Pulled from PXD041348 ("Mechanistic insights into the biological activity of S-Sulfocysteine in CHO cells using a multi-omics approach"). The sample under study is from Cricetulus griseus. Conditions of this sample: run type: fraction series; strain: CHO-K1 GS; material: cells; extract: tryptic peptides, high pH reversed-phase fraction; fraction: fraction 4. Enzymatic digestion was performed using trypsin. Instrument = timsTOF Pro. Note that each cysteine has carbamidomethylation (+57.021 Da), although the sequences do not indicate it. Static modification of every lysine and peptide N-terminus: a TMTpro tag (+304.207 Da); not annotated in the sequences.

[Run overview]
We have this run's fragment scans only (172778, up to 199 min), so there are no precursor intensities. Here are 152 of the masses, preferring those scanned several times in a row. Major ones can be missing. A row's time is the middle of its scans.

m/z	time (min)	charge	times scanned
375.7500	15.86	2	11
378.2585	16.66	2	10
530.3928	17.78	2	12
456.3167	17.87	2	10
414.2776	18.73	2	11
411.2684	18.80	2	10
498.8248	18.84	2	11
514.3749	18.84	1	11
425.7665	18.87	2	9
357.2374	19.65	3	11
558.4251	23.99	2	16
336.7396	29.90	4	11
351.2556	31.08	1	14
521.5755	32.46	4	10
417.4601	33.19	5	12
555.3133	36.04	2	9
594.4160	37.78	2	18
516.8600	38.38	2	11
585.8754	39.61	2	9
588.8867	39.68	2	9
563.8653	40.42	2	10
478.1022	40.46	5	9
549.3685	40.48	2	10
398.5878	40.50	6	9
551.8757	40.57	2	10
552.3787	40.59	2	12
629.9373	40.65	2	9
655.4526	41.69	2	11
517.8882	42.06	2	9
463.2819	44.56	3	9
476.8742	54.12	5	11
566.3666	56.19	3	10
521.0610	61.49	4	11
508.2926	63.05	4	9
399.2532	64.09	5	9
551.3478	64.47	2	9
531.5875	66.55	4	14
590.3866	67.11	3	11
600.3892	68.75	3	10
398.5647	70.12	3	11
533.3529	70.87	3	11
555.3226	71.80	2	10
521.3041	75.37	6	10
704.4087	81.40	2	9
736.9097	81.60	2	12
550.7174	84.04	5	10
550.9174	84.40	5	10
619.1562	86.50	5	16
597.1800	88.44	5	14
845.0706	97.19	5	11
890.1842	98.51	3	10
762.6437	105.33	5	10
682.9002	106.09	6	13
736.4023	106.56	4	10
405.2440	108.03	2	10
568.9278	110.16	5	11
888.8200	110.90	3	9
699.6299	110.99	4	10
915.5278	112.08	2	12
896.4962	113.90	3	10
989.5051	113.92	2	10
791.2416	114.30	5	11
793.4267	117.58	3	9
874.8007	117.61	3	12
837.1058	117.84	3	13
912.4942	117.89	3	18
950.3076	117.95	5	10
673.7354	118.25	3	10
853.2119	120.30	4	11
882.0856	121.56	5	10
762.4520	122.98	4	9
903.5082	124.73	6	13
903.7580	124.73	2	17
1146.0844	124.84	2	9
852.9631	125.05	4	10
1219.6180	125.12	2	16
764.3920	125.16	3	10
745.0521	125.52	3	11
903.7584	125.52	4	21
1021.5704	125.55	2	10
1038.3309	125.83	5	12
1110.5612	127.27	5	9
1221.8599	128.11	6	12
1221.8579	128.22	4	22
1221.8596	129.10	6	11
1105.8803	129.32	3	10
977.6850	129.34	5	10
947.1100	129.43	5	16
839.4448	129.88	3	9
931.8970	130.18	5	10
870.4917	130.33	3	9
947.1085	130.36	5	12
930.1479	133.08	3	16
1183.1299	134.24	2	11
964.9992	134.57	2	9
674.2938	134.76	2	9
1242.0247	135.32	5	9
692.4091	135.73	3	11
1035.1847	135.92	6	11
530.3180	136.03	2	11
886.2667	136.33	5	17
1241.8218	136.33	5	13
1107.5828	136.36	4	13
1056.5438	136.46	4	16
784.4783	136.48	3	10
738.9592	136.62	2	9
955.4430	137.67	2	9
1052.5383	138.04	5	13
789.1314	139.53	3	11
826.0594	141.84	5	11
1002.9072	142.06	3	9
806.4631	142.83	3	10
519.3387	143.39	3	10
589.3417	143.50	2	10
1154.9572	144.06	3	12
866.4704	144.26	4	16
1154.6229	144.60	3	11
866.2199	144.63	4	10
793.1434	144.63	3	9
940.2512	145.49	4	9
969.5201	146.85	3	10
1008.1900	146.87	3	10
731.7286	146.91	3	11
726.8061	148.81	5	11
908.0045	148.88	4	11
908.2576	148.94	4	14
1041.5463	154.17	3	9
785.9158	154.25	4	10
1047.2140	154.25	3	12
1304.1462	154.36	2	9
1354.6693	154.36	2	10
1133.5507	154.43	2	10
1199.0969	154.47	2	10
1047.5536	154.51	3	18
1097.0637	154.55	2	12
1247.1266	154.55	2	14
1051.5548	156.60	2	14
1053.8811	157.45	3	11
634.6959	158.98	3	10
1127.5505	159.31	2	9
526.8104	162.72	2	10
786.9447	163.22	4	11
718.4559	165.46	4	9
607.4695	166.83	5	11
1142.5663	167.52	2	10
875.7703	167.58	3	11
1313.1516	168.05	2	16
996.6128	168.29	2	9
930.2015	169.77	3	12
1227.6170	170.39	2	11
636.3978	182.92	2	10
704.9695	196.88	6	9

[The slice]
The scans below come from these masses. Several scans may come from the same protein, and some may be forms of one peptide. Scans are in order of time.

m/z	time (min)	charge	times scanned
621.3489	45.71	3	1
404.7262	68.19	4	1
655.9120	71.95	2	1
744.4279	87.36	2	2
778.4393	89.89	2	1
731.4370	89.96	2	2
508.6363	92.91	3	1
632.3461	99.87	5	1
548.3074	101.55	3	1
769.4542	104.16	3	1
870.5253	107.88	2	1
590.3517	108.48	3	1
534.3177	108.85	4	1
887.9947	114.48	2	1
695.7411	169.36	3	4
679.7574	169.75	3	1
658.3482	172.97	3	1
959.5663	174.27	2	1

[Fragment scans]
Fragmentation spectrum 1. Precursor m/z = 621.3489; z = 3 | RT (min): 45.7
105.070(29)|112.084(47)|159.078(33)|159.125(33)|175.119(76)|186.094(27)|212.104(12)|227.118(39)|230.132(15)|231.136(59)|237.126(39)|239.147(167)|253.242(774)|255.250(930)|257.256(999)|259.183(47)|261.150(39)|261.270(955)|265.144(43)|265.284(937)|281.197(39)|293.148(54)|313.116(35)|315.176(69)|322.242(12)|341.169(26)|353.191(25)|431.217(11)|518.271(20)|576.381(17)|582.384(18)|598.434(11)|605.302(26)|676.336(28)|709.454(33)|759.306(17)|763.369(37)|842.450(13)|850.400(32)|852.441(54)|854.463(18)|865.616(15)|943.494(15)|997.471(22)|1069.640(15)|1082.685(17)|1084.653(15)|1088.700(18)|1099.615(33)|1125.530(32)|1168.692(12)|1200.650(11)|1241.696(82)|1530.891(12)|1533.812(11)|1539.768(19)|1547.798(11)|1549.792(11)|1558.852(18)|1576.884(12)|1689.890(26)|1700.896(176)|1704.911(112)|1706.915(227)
Annotated peaks: 175.119 y1; 518.271 y4; 605.302 y5; 676.336 y6; 763.369 y7; 850.400 y8; 997.471 y9; 1125.530 y10; 1168.692 b5-H2O
Hits:
  KQFSSASSQQR	0.90
Protein: E3 ubiquitin-protein ligase HECTD3 (I79_002967, G3GYR1)

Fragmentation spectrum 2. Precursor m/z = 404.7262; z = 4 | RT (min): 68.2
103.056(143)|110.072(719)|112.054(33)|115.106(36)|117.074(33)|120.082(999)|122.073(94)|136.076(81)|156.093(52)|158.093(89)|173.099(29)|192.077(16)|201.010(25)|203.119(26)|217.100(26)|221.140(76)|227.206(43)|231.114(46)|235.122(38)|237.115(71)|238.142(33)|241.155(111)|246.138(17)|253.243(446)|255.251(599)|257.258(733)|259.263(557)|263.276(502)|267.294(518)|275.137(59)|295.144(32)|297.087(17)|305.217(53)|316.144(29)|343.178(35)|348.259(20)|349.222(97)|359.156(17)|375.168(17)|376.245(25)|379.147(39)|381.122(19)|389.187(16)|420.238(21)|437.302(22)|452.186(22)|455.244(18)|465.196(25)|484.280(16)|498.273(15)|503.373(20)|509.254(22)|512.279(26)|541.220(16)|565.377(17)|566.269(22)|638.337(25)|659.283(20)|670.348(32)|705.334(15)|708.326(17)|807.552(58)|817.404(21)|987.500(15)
Annotated peaks: no ion series assigned
Hits: not identified

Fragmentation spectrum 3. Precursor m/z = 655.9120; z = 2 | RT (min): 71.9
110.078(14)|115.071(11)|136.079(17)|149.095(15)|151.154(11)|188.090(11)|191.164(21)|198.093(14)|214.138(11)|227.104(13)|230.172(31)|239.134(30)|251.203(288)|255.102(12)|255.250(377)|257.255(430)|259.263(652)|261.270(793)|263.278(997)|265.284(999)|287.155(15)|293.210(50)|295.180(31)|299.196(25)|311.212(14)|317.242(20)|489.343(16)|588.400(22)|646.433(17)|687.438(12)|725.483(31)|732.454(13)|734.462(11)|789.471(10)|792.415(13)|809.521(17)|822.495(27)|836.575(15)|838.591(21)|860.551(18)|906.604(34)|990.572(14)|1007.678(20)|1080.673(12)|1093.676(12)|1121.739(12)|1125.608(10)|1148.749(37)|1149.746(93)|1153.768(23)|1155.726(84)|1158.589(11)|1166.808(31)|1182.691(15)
Annotated peaks: 822.495 y6; 489.343 b2; 732.454 b5; 789.471 b6
Hits:
  LAAATGAK	0.85
Protein: WD repeat-containing protein 11 (Wdr11, A0A9J7FLU1)

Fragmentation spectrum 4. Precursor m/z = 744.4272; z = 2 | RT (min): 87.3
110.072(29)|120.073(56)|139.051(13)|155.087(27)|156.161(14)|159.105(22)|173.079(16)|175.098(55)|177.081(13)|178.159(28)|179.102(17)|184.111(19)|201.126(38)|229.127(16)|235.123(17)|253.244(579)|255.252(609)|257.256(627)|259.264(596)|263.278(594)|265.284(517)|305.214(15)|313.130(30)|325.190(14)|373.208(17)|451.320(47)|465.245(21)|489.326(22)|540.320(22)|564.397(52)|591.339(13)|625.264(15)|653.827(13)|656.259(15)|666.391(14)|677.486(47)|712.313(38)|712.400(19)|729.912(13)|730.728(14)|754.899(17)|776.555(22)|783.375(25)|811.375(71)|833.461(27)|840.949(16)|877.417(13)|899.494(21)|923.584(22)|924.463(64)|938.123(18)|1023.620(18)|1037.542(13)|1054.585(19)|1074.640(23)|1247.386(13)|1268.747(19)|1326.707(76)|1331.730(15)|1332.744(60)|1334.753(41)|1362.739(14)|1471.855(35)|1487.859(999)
Annotated peaks: 451.320 y1; 564.397 y2; 677.486 y3; 776.555 y4; 1023.620 y6; 465.245 b1; 712.313 b3; 811.375 b4; 924.463 b5; 1037.542 b6; 783.375 a4; 1487.859 prec; 305.214 whole tag
Hits:
  CCSVILK	0.90
Protein: LOW QUALITY PROTEIN: bromodomain-containing protein 4 isoform X2 (Brd4, A0A9J7G3N3)

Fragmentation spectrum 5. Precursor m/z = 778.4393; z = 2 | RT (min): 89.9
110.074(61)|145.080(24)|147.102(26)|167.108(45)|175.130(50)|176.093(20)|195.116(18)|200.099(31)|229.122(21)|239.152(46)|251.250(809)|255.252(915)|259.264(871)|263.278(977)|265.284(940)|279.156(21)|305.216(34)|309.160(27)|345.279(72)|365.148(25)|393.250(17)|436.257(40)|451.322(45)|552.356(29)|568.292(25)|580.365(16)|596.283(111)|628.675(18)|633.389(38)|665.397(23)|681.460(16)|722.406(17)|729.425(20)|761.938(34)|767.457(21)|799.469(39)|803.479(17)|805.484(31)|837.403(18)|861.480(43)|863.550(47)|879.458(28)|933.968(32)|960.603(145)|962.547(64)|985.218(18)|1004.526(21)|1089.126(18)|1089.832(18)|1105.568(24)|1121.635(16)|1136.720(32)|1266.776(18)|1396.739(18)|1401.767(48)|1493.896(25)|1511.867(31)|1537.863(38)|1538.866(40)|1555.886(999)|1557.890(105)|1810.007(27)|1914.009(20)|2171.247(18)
Annotated peaks: 451.322 y1; 863.550 y5; 960.603 y6; 436.257 b1; 596.283 b2; 1004.526 b6; 1105.568 b7; 568.292 a2; 1555.886 prec; 305.216 whole tag
Hits:
  MCPPLTTK	0.90
Protein: WD repeat-containing protein 11 (Wdr11, A0A9J7FLU1)

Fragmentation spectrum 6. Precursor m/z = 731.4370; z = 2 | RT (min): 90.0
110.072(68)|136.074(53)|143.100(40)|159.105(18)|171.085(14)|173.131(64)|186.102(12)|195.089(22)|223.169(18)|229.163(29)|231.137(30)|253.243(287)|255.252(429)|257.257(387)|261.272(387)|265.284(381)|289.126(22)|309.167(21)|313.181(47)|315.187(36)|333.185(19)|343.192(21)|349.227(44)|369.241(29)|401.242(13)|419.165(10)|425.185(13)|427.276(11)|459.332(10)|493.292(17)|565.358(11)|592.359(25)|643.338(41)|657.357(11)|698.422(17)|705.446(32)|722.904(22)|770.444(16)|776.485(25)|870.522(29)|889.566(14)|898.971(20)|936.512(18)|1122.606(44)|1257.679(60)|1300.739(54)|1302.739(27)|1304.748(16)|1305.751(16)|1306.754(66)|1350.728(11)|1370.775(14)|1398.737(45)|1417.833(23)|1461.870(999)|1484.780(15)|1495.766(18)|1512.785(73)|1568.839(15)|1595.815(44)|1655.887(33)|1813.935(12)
Annotated peaks: 870.522 y9; 493.292 b2; 592.359 b3; 705.446 b4; 776.485 b5; 889.566 b6; 1461.870 prec
Hits:
  STVLALQAAGAR	0.90
Protein: L-xylulose reductase (Dcxr, G3GXD0)

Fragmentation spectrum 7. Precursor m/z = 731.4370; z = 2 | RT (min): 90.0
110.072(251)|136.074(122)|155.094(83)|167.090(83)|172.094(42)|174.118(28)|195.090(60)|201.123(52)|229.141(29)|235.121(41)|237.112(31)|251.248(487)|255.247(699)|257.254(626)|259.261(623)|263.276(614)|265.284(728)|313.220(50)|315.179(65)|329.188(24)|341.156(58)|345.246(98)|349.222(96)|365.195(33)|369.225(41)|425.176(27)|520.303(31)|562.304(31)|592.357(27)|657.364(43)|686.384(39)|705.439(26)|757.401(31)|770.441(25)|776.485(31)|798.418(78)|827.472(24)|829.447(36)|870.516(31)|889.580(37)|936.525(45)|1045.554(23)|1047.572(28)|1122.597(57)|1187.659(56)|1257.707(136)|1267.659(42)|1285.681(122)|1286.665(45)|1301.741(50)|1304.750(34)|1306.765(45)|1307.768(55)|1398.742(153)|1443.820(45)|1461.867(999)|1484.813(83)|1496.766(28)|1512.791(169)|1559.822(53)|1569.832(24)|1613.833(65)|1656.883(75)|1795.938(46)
The same precursor as scan 6 and at about the same time. Recurring here: that scan's b3, b4, b5, b6 and y9.
Annotated peaks: 686.384 y7; 870.516 y9; 592.357 b3; 705.439 b4; 776.485 b5; 889.580 b6; 1461.867 prec
Hits:
  STVLALQAAGAR	0.90
Protein: L-xylulose reductase (Dcxr, G3GXD0)

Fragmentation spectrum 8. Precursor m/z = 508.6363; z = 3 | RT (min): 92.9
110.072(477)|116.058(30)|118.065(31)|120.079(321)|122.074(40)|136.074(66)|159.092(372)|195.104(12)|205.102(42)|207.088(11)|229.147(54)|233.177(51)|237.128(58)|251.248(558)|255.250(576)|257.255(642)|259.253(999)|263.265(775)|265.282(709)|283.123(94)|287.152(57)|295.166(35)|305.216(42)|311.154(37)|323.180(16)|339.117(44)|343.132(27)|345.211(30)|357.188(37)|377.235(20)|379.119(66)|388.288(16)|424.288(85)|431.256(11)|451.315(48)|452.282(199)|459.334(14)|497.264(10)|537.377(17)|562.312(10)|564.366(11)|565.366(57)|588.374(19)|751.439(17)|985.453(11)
Annotated peaks: 451.315 y1; 588.374 y2; 452.282 b1; 565.366 b2; 751.439 b3; 424.288 a1; 537.377 a2; 110.072 immonium H; 120.079 immonium F; 159.092 immonium W
Hits:
  FIWANHK	0.95
Protein: NADH dehydrogenase [ubiquinone] 1 alpha subcomplex subunit 12 (Ndufa12, A0A8C2N3G4)

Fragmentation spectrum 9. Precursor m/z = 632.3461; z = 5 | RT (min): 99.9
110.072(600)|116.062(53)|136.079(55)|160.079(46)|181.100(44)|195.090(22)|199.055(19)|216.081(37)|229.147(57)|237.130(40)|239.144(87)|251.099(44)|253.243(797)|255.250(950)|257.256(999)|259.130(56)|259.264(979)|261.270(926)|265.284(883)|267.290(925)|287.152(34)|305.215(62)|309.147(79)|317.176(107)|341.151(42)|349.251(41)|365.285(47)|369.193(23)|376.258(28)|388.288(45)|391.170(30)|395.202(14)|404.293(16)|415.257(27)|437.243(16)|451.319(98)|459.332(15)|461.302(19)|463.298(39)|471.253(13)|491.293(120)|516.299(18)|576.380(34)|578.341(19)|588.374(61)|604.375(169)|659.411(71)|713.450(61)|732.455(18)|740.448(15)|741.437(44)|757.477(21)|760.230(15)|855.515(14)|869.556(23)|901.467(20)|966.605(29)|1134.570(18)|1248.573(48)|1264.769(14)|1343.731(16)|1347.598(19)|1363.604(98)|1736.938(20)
Annotated peaks: 451.319 y1; 588.374 y2; 659.411 y3; 869.556 y5; 966.605 y6; 491.293 b1; 604.375 b2; 741.437 b3; 901.467 b4; 1248.573 b7; 1363.604 b8; 463.298 a1; 576.380 a2; 713.450 a3; 110.072 immonium H; 305.215 whole tag
Hits:
  WLHCMTDDPPTTKPPIAHK	0.99
Protein: NADH dehydrogenase [ubiquinone] 1 alpha subcomplex subunit 12 (Ndufa12, A0A8C2N3G4)

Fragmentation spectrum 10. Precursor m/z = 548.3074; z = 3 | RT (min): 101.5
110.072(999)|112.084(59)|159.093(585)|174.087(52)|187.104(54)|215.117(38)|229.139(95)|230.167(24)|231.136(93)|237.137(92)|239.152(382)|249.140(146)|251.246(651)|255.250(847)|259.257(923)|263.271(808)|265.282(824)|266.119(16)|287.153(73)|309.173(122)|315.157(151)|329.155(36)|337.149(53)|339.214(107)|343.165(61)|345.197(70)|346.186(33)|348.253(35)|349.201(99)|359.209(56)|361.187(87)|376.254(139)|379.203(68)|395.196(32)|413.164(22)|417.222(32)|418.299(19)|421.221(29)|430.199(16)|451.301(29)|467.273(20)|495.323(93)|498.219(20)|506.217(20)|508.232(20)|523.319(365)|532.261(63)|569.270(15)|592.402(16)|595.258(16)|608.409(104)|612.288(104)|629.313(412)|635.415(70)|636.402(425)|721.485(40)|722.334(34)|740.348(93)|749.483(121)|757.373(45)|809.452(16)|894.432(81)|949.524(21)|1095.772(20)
Annotated peaks: 346.186 y3; 532.261 y4; 629.313 y5; 315.157 y5++; 757.373 y6; 894.432 y7; 376.254 b1; 523.319 b2; 636.402 b3; 749.483 b4; 329.155 y3-NH3; 612.288 y5-NH3; 740.348 y6-NH3; 348.253 a1; 495.323 a2; 608.409 a3; 110.072 immonium H; 159.093 immonium W
Hits:
  AFLLHQPWNGR	0.99
Protein: WD repeat-containing protein 11 (Wdr11, A0A9J7FLU1)

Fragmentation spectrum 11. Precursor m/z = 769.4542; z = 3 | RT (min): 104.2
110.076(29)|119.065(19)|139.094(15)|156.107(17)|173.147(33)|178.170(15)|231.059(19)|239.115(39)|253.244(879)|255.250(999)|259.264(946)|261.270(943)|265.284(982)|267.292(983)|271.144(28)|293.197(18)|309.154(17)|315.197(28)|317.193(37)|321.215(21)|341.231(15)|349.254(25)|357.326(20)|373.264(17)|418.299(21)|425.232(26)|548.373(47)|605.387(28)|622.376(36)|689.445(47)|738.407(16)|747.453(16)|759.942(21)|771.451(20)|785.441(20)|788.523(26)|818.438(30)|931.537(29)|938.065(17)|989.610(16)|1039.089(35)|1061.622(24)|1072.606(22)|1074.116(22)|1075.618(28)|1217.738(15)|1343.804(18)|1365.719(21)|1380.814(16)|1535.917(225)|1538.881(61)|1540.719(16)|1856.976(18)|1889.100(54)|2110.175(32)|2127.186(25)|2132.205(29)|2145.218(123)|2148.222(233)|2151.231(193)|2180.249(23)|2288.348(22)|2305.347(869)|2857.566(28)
Annotated peaks: 622.376 y3; 785.441 y4; 1217.738 y5; 1889.100 y12; 418.299 b1; 689.445 b4; 788.523 b5; 548.373 a3
Hits:
  LGTLVGEDKYGNK	0.90
Protein: NADH dehydrogenase [ubiquinone] 1 alpha subcomplex subunit 12 (Ndufa12, A0A8C2N3G4)

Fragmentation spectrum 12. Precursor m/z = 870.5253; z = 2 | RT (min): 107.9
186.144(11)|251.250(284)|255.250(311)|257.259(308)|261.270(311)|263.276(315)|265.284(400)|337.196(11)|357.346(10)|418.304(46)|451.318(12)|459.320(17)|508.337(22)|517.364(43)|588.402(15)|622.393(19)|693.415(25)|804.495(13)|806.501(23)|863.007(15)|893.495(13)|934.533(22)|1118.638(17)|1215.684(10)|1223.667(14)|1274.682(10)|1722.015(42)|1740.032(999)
Annotated peaks: 451.318 y1; 508.337 y2; 622.393 y3; 693.415 y4; 806.501 y5; 1223.667 y9; 418.304 b1; 517.364 b2; 588.402 b3; 934.533 b6; 1118.638 b8; 1215.684 b9-NH3; 1740.032 prec
Hits:
  LVATNMIANGK	0.90
Protein: WD repeat-containing protein 11 (Wdr11, A0A9J7FLU1)

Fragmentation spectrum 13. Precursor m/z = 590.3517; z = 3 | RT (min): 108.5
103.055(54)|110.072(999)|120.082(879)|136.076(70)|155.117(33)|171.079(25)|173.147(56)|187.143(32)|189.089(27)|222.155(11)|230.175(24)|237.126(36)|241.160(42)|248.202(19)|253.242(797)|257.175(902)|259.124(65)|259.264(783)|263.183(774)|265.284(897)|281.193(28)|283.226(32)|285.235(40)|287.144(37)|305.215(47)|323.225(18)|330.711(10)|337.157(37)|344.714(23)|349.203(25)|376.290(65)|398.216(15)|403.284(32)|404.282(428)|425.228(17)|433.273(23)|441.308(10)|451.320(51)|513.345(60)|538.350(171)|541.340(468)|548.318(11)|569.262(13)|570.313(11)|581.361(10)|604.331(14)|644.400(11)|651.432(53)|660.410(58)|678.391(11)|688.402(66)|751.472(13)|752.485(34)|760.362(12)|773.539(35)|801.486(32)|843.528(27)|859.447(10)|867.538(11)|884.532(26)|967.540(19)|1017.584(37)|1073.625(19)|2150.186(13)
Annotated peaks: 451.320 y1; 538.350 y2; 651.432 y3; 752.485 y4; 404.282 b1; 541.340 b2; 688.402 b3; 344.714 b3++; 801.486 b4; 1017.584 b6; 884.532 b5-H2O; 376.290 a1; 513.345 a2; 660.410 a3; 398.216 HFI internal; 110.072 immonium H; 120.082 immonium F; 305.215 whole tag
Hits:
  VHFITDTLSK	0.99
Protein: DNA polymerase (Polb, G3HHH7)

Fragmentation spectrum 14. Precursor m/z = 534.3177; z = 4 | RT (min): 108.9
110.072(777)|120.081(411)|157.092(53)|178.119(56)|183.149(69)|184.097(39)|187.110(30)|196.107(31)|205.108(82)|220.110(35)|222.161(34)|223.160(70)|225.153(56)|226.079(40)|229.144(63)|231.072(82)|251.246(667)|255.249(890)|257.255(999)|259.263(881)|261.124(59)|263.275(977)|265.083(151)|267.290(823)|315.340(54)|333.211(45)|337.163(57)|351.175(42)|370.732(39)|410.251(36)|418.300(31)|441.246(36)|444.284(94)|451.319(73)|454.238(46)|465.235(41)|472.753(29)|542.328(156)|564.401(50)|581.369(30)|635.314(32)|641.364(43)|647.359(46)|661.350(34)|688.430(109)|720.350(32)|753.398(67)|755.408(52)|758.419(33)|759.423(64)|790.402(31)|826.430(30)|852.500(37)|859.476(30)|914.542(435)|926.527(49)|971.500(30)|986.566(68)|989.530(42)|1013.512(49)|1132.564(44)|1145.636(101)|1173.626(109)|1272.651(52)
Annotated peaks: 451.319 y1; 564.401 y2; 914.542 b5; 1173.626 b7; 1145.636 a7; 110.072 immonium H; 120.081 immonium F
Hits:
  RPLQDVCFHLLK	0.90
Protein: Neuronal acetylcholine receptor subunit alpha-10 (H671_3g8573, A0A061IG84)

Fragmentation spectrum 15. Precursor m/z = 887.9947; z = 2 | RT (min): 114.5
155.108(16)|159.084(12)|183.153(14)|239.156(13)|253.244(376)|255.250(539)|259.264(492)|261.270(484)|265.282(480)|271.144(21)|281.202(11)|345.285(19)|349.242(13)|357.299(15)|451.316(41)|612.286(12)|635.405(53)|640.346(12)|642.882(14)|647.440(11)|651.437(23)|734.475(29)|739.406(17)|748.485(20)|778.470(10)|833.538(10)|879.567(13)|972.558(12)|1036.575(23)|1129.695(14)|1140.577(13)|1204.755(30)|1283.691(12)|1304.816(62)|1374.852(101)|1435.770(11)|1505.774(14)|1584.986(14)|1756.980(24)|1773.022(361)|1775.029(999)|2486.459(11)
Annotated peaks: 451.316 y1; 635.405 y3; 748.485 y4; 1036.575 y6; 640.346 b3; 739.406 b4; 1140.577 b7
Hits:
  FMGVCQLPSK	0.90
Protein: DNA polymerase (Polb, G3HHH7)

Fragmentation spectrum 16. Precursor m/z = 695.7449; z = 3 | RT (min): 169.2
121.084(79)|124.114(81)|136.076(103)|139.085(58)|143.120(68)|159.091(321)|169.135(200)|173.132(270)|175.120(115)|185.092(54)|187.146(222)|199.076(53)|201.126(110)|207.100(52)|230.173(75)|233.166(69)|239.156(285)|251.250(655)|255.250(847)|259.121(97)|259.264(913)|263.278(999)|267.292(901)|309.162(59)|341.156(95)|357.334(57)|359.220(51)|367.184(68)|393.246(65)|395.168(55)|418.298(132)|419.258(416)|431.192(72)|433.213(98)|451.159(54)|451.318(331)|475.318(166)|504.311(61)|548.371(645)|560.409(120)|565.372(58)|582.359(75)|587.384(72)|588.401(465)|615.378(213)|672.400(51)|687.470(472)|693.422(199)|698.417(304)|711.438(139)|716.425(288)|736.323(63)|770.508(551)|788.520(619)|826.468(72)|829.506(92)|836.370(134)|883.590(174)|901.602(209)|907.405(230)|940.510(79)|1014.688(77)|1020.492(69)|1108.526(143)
Annotated peaks: 451.318 y1; 548.371 y2; 711.438 y3; 826.468 y4; 940.510 y5; 418.298 b1; 475.318 b2; 588.401 b3; 687.470 b4; 788.520 b5; 901.602 b6; 1014.688 b7; 693.422 y3-H2O; 770.508 b5-H2O; 883.590 b6-H2O; 560.409 a3; 136.076 immonium Y
Hits:
  IGIVTILMNDYPK	0.99
Protein: Signal peptidase complex catalytic subunit SEC11 (H671_3g8646, A0A061IBG6)

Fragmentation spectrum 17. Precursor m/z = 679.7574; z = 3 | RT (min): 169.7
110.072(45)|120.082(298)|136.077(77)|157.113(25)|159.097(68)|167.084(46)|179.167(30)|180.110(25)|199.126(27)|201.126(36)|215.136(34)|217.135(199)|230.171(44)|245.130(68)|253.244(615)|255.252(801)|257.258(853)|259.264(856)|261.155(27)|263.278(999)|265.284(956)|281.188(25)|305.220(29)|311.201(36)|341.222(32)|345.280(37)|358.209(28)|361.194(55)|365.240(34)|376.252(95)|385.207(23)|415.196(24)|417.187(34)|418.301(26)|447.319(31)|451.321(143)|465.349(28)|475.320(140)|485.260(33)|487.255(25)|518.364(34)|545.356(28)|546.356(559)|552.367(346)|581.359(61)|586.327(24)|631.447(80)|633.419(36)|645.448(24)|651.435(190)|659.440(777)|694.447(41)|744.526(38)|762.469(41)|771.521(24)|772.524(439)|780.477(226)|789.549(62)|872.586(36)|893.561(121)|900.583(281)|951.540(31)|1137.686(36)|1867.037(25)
Annotated peaks: 451.321 y1; 552.367 y2; 651.435 y3; 780.477 y4; 893.561 y5; 1137.686 y7; 376.252 b1; 475.320 b2; 546.356 b3; 659.440 b4; 772.524 b5; 900.583 b6; 633.419 y3-H2O; 762.469 y4-H2O; 518.364 a3; 631.447 a4; 744.526 a5; 872.586 a6; 358.209 PFL internal; 487.255 PFLE internal; 586.327 PFLEV internal; 120.082 immonium F
Hits:
  AVALLQPFLEVTK	0.99
Protein: L-xylulose reductase (Dcxr, G3GXD0)

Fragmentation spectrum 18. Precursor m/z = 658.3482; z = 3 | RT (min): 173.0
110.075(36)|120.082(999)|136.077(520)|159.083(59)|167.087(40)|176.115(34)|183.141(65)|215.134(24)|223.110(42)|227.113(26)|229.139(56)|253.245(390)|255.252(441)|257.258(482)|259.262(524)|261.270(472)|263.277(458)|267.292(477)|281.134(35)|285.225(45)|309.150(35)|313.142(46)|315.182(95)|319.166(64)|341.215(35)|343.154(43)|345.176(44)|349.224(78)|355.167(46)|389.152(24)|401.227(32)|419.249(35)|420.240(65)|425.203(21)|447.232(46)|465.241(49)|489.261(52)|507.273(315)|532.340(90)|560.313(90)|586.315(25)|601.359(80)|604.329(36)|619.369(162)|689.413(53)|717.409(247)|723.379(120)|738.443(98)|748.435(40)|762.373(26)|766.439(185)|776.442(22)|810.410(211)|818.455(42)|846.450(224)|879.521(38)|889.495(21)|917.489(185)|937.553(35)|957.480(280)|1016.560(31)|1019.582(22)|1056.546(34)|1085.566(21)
Annotated peaks: 447.232 y4; 560.313 y5; 723.379 y6; 810.410 y7; 957.480 y8; 1056.546 y9; 420.240 b1; 507.273 b2; 604.329 b3; 717.409 b4; 846.450 b5; 917.489 b6; 1016.560 b7; 489.261 b2-H2O; 586.315 b3-H2O; 689.413 a4; 818.455 a5; 889.495 a6; 120.082 immonium F; 136.077 immonium Y
Hits:
  DSPIEAVFSYLTGNR	0.99
Protein: Neuronal acetylcholine receptor subunit alpha-10 (H671_3g8573, A0A061IG84)

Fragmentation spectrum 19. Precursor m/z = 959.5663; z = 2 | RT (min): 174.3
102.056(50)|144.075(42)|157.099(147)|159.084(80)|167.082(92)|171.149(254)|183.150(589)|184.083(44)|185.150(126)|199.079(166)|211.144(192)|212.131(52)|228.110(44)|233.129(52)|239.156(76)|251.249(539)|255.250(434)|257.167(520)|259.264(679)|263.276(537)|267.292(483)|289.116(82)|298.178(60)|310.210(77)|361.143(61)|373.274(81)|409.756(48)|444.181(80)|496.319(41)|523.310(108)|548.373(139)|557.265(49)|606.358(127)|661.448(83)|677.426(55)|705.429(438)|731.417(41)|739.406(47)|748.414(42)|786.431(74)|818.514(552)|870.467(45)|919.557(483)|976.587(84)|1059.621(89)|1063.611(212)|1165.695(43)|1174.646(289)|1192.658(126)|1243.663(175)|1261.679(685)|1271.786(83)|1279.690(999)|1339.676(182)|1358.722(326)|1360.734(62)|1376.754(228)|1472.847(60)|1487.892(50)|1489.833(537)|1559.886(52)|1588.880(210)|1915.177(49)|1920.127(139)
Annotated peaks: 606.358 b3; 705.429 b4; 818.514 b5; 919.557 b6; 976.587 b7; 1063.611 b8; 1192.658 b9; 1279.690 b10; 1376.754 b11; 1489.833 b12; 1588.880 b13; 1174.646 b9-H2O; 1261.679 b10-H2O; 1358.722 b11-H2O; 183.150 PI-CO internal; 211.144 PI internal; 298.178 SPI internal; 310.210 PIV internal; 102.056 immonium E
Hits:
  GLMVITGSESPIVVVL	0.99
Protein: Signal peptidase complex catalytic subunit SEC11 (H671_3g8646, A0A061IBG6)

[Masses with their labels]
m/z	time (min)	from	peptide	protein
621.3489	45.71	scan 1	KQFSSASSQQR	E3 ubiquitin-protein ligase HECTD3 (G3GYR1)
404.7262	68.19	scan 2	no label	-
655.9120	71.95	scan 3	LAAATGAK	Wdr11
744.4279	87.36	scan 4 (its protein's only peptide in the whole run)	CCSVILK	Brd4 (rests on one peptide)
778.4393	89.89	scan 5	MCPPLTTK	Wdr11
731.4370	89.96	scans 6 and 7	STVLALQAAGAR	Dcxr
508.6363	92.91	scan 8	FIWANHK	Ndufa12
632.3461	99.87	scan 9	WLHCMTDDPPTTKPPIAHK	Ndufa12
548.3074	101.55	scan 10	AFLLHQPWNGR	Wdr11
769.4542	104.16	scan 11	LGTLVGEDKYGNK	Ndufa12
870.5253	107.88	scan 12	LVATNMIANGK	Wdr11
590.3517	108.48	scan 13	VHFITDTLSK	Polb
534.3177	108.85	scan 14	RPLQDVCFHLLK	Neuronal acetylcholine receptor subunit alpha-10 (A0A061IG84)
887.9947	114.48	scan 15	FMGVCQLPSK	Polb
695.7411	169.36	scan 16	IGIVTILMNDYPK	Signal peptidase complex catalytic subunit SEC11 (A0A061IBG6)
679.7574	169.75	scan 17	AVALLQPFLEVTK	Dcxr
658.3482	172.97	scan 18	DSPIEAVFSYLTGNR	Neuronal acetylcholine receptor subunit alpha-10 (A0A061IG84)
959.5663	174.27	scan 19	GLMVITGSESPIVVVL	Signal peptidase complex catalytic subunit SEC11 (A0A061IBG6)

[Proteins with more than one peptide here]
- Scans 3, 5, 10 and 12: 4 peptides of WD repeat-containing protein 11 (Wdr11, A0A9J7FLU1). These scans cover residues 215-222, 476-483, 861-871 and 1056-1066 of its 1228 residues.
- Scans 6, 7 and 17: 2 peptides of L-xylulose reductase (Dcxr, G3GXD0). These scans cover residues 22-33 and 85-97 of its 244 residues.
- Scans 8, 9 and 11: 3 peptides of NADH dehydrogenase [ubiquinone] 1 alpha subcomplex subunit 12 (Ndufa12, A0A8C2N3G4). These scans cover residues 39-51 and 93-118 of its 149 residues.
- Scans 13 and 15: 2 peptides of DNA polymerase (Polb, G3HHH7). These scans cover residues 221-230 and 235-244 of its 335 residues.
- Scans 14 and 18: 2 peptides of Neuronal acetylcholine receptor subunit alpha-10 (H671_3g8573, A0A061IG84). These scans cover residues 1272-1286 and 1430-1441 of its 2236 residues.
- Scans 16 and 19: 2 peptides of Signal peptidase complex catalytic subunit SEC11 (H671_3g8646, A0A061IBG6). These scans cover residues 38-53 and 149-161 of its 223 residues.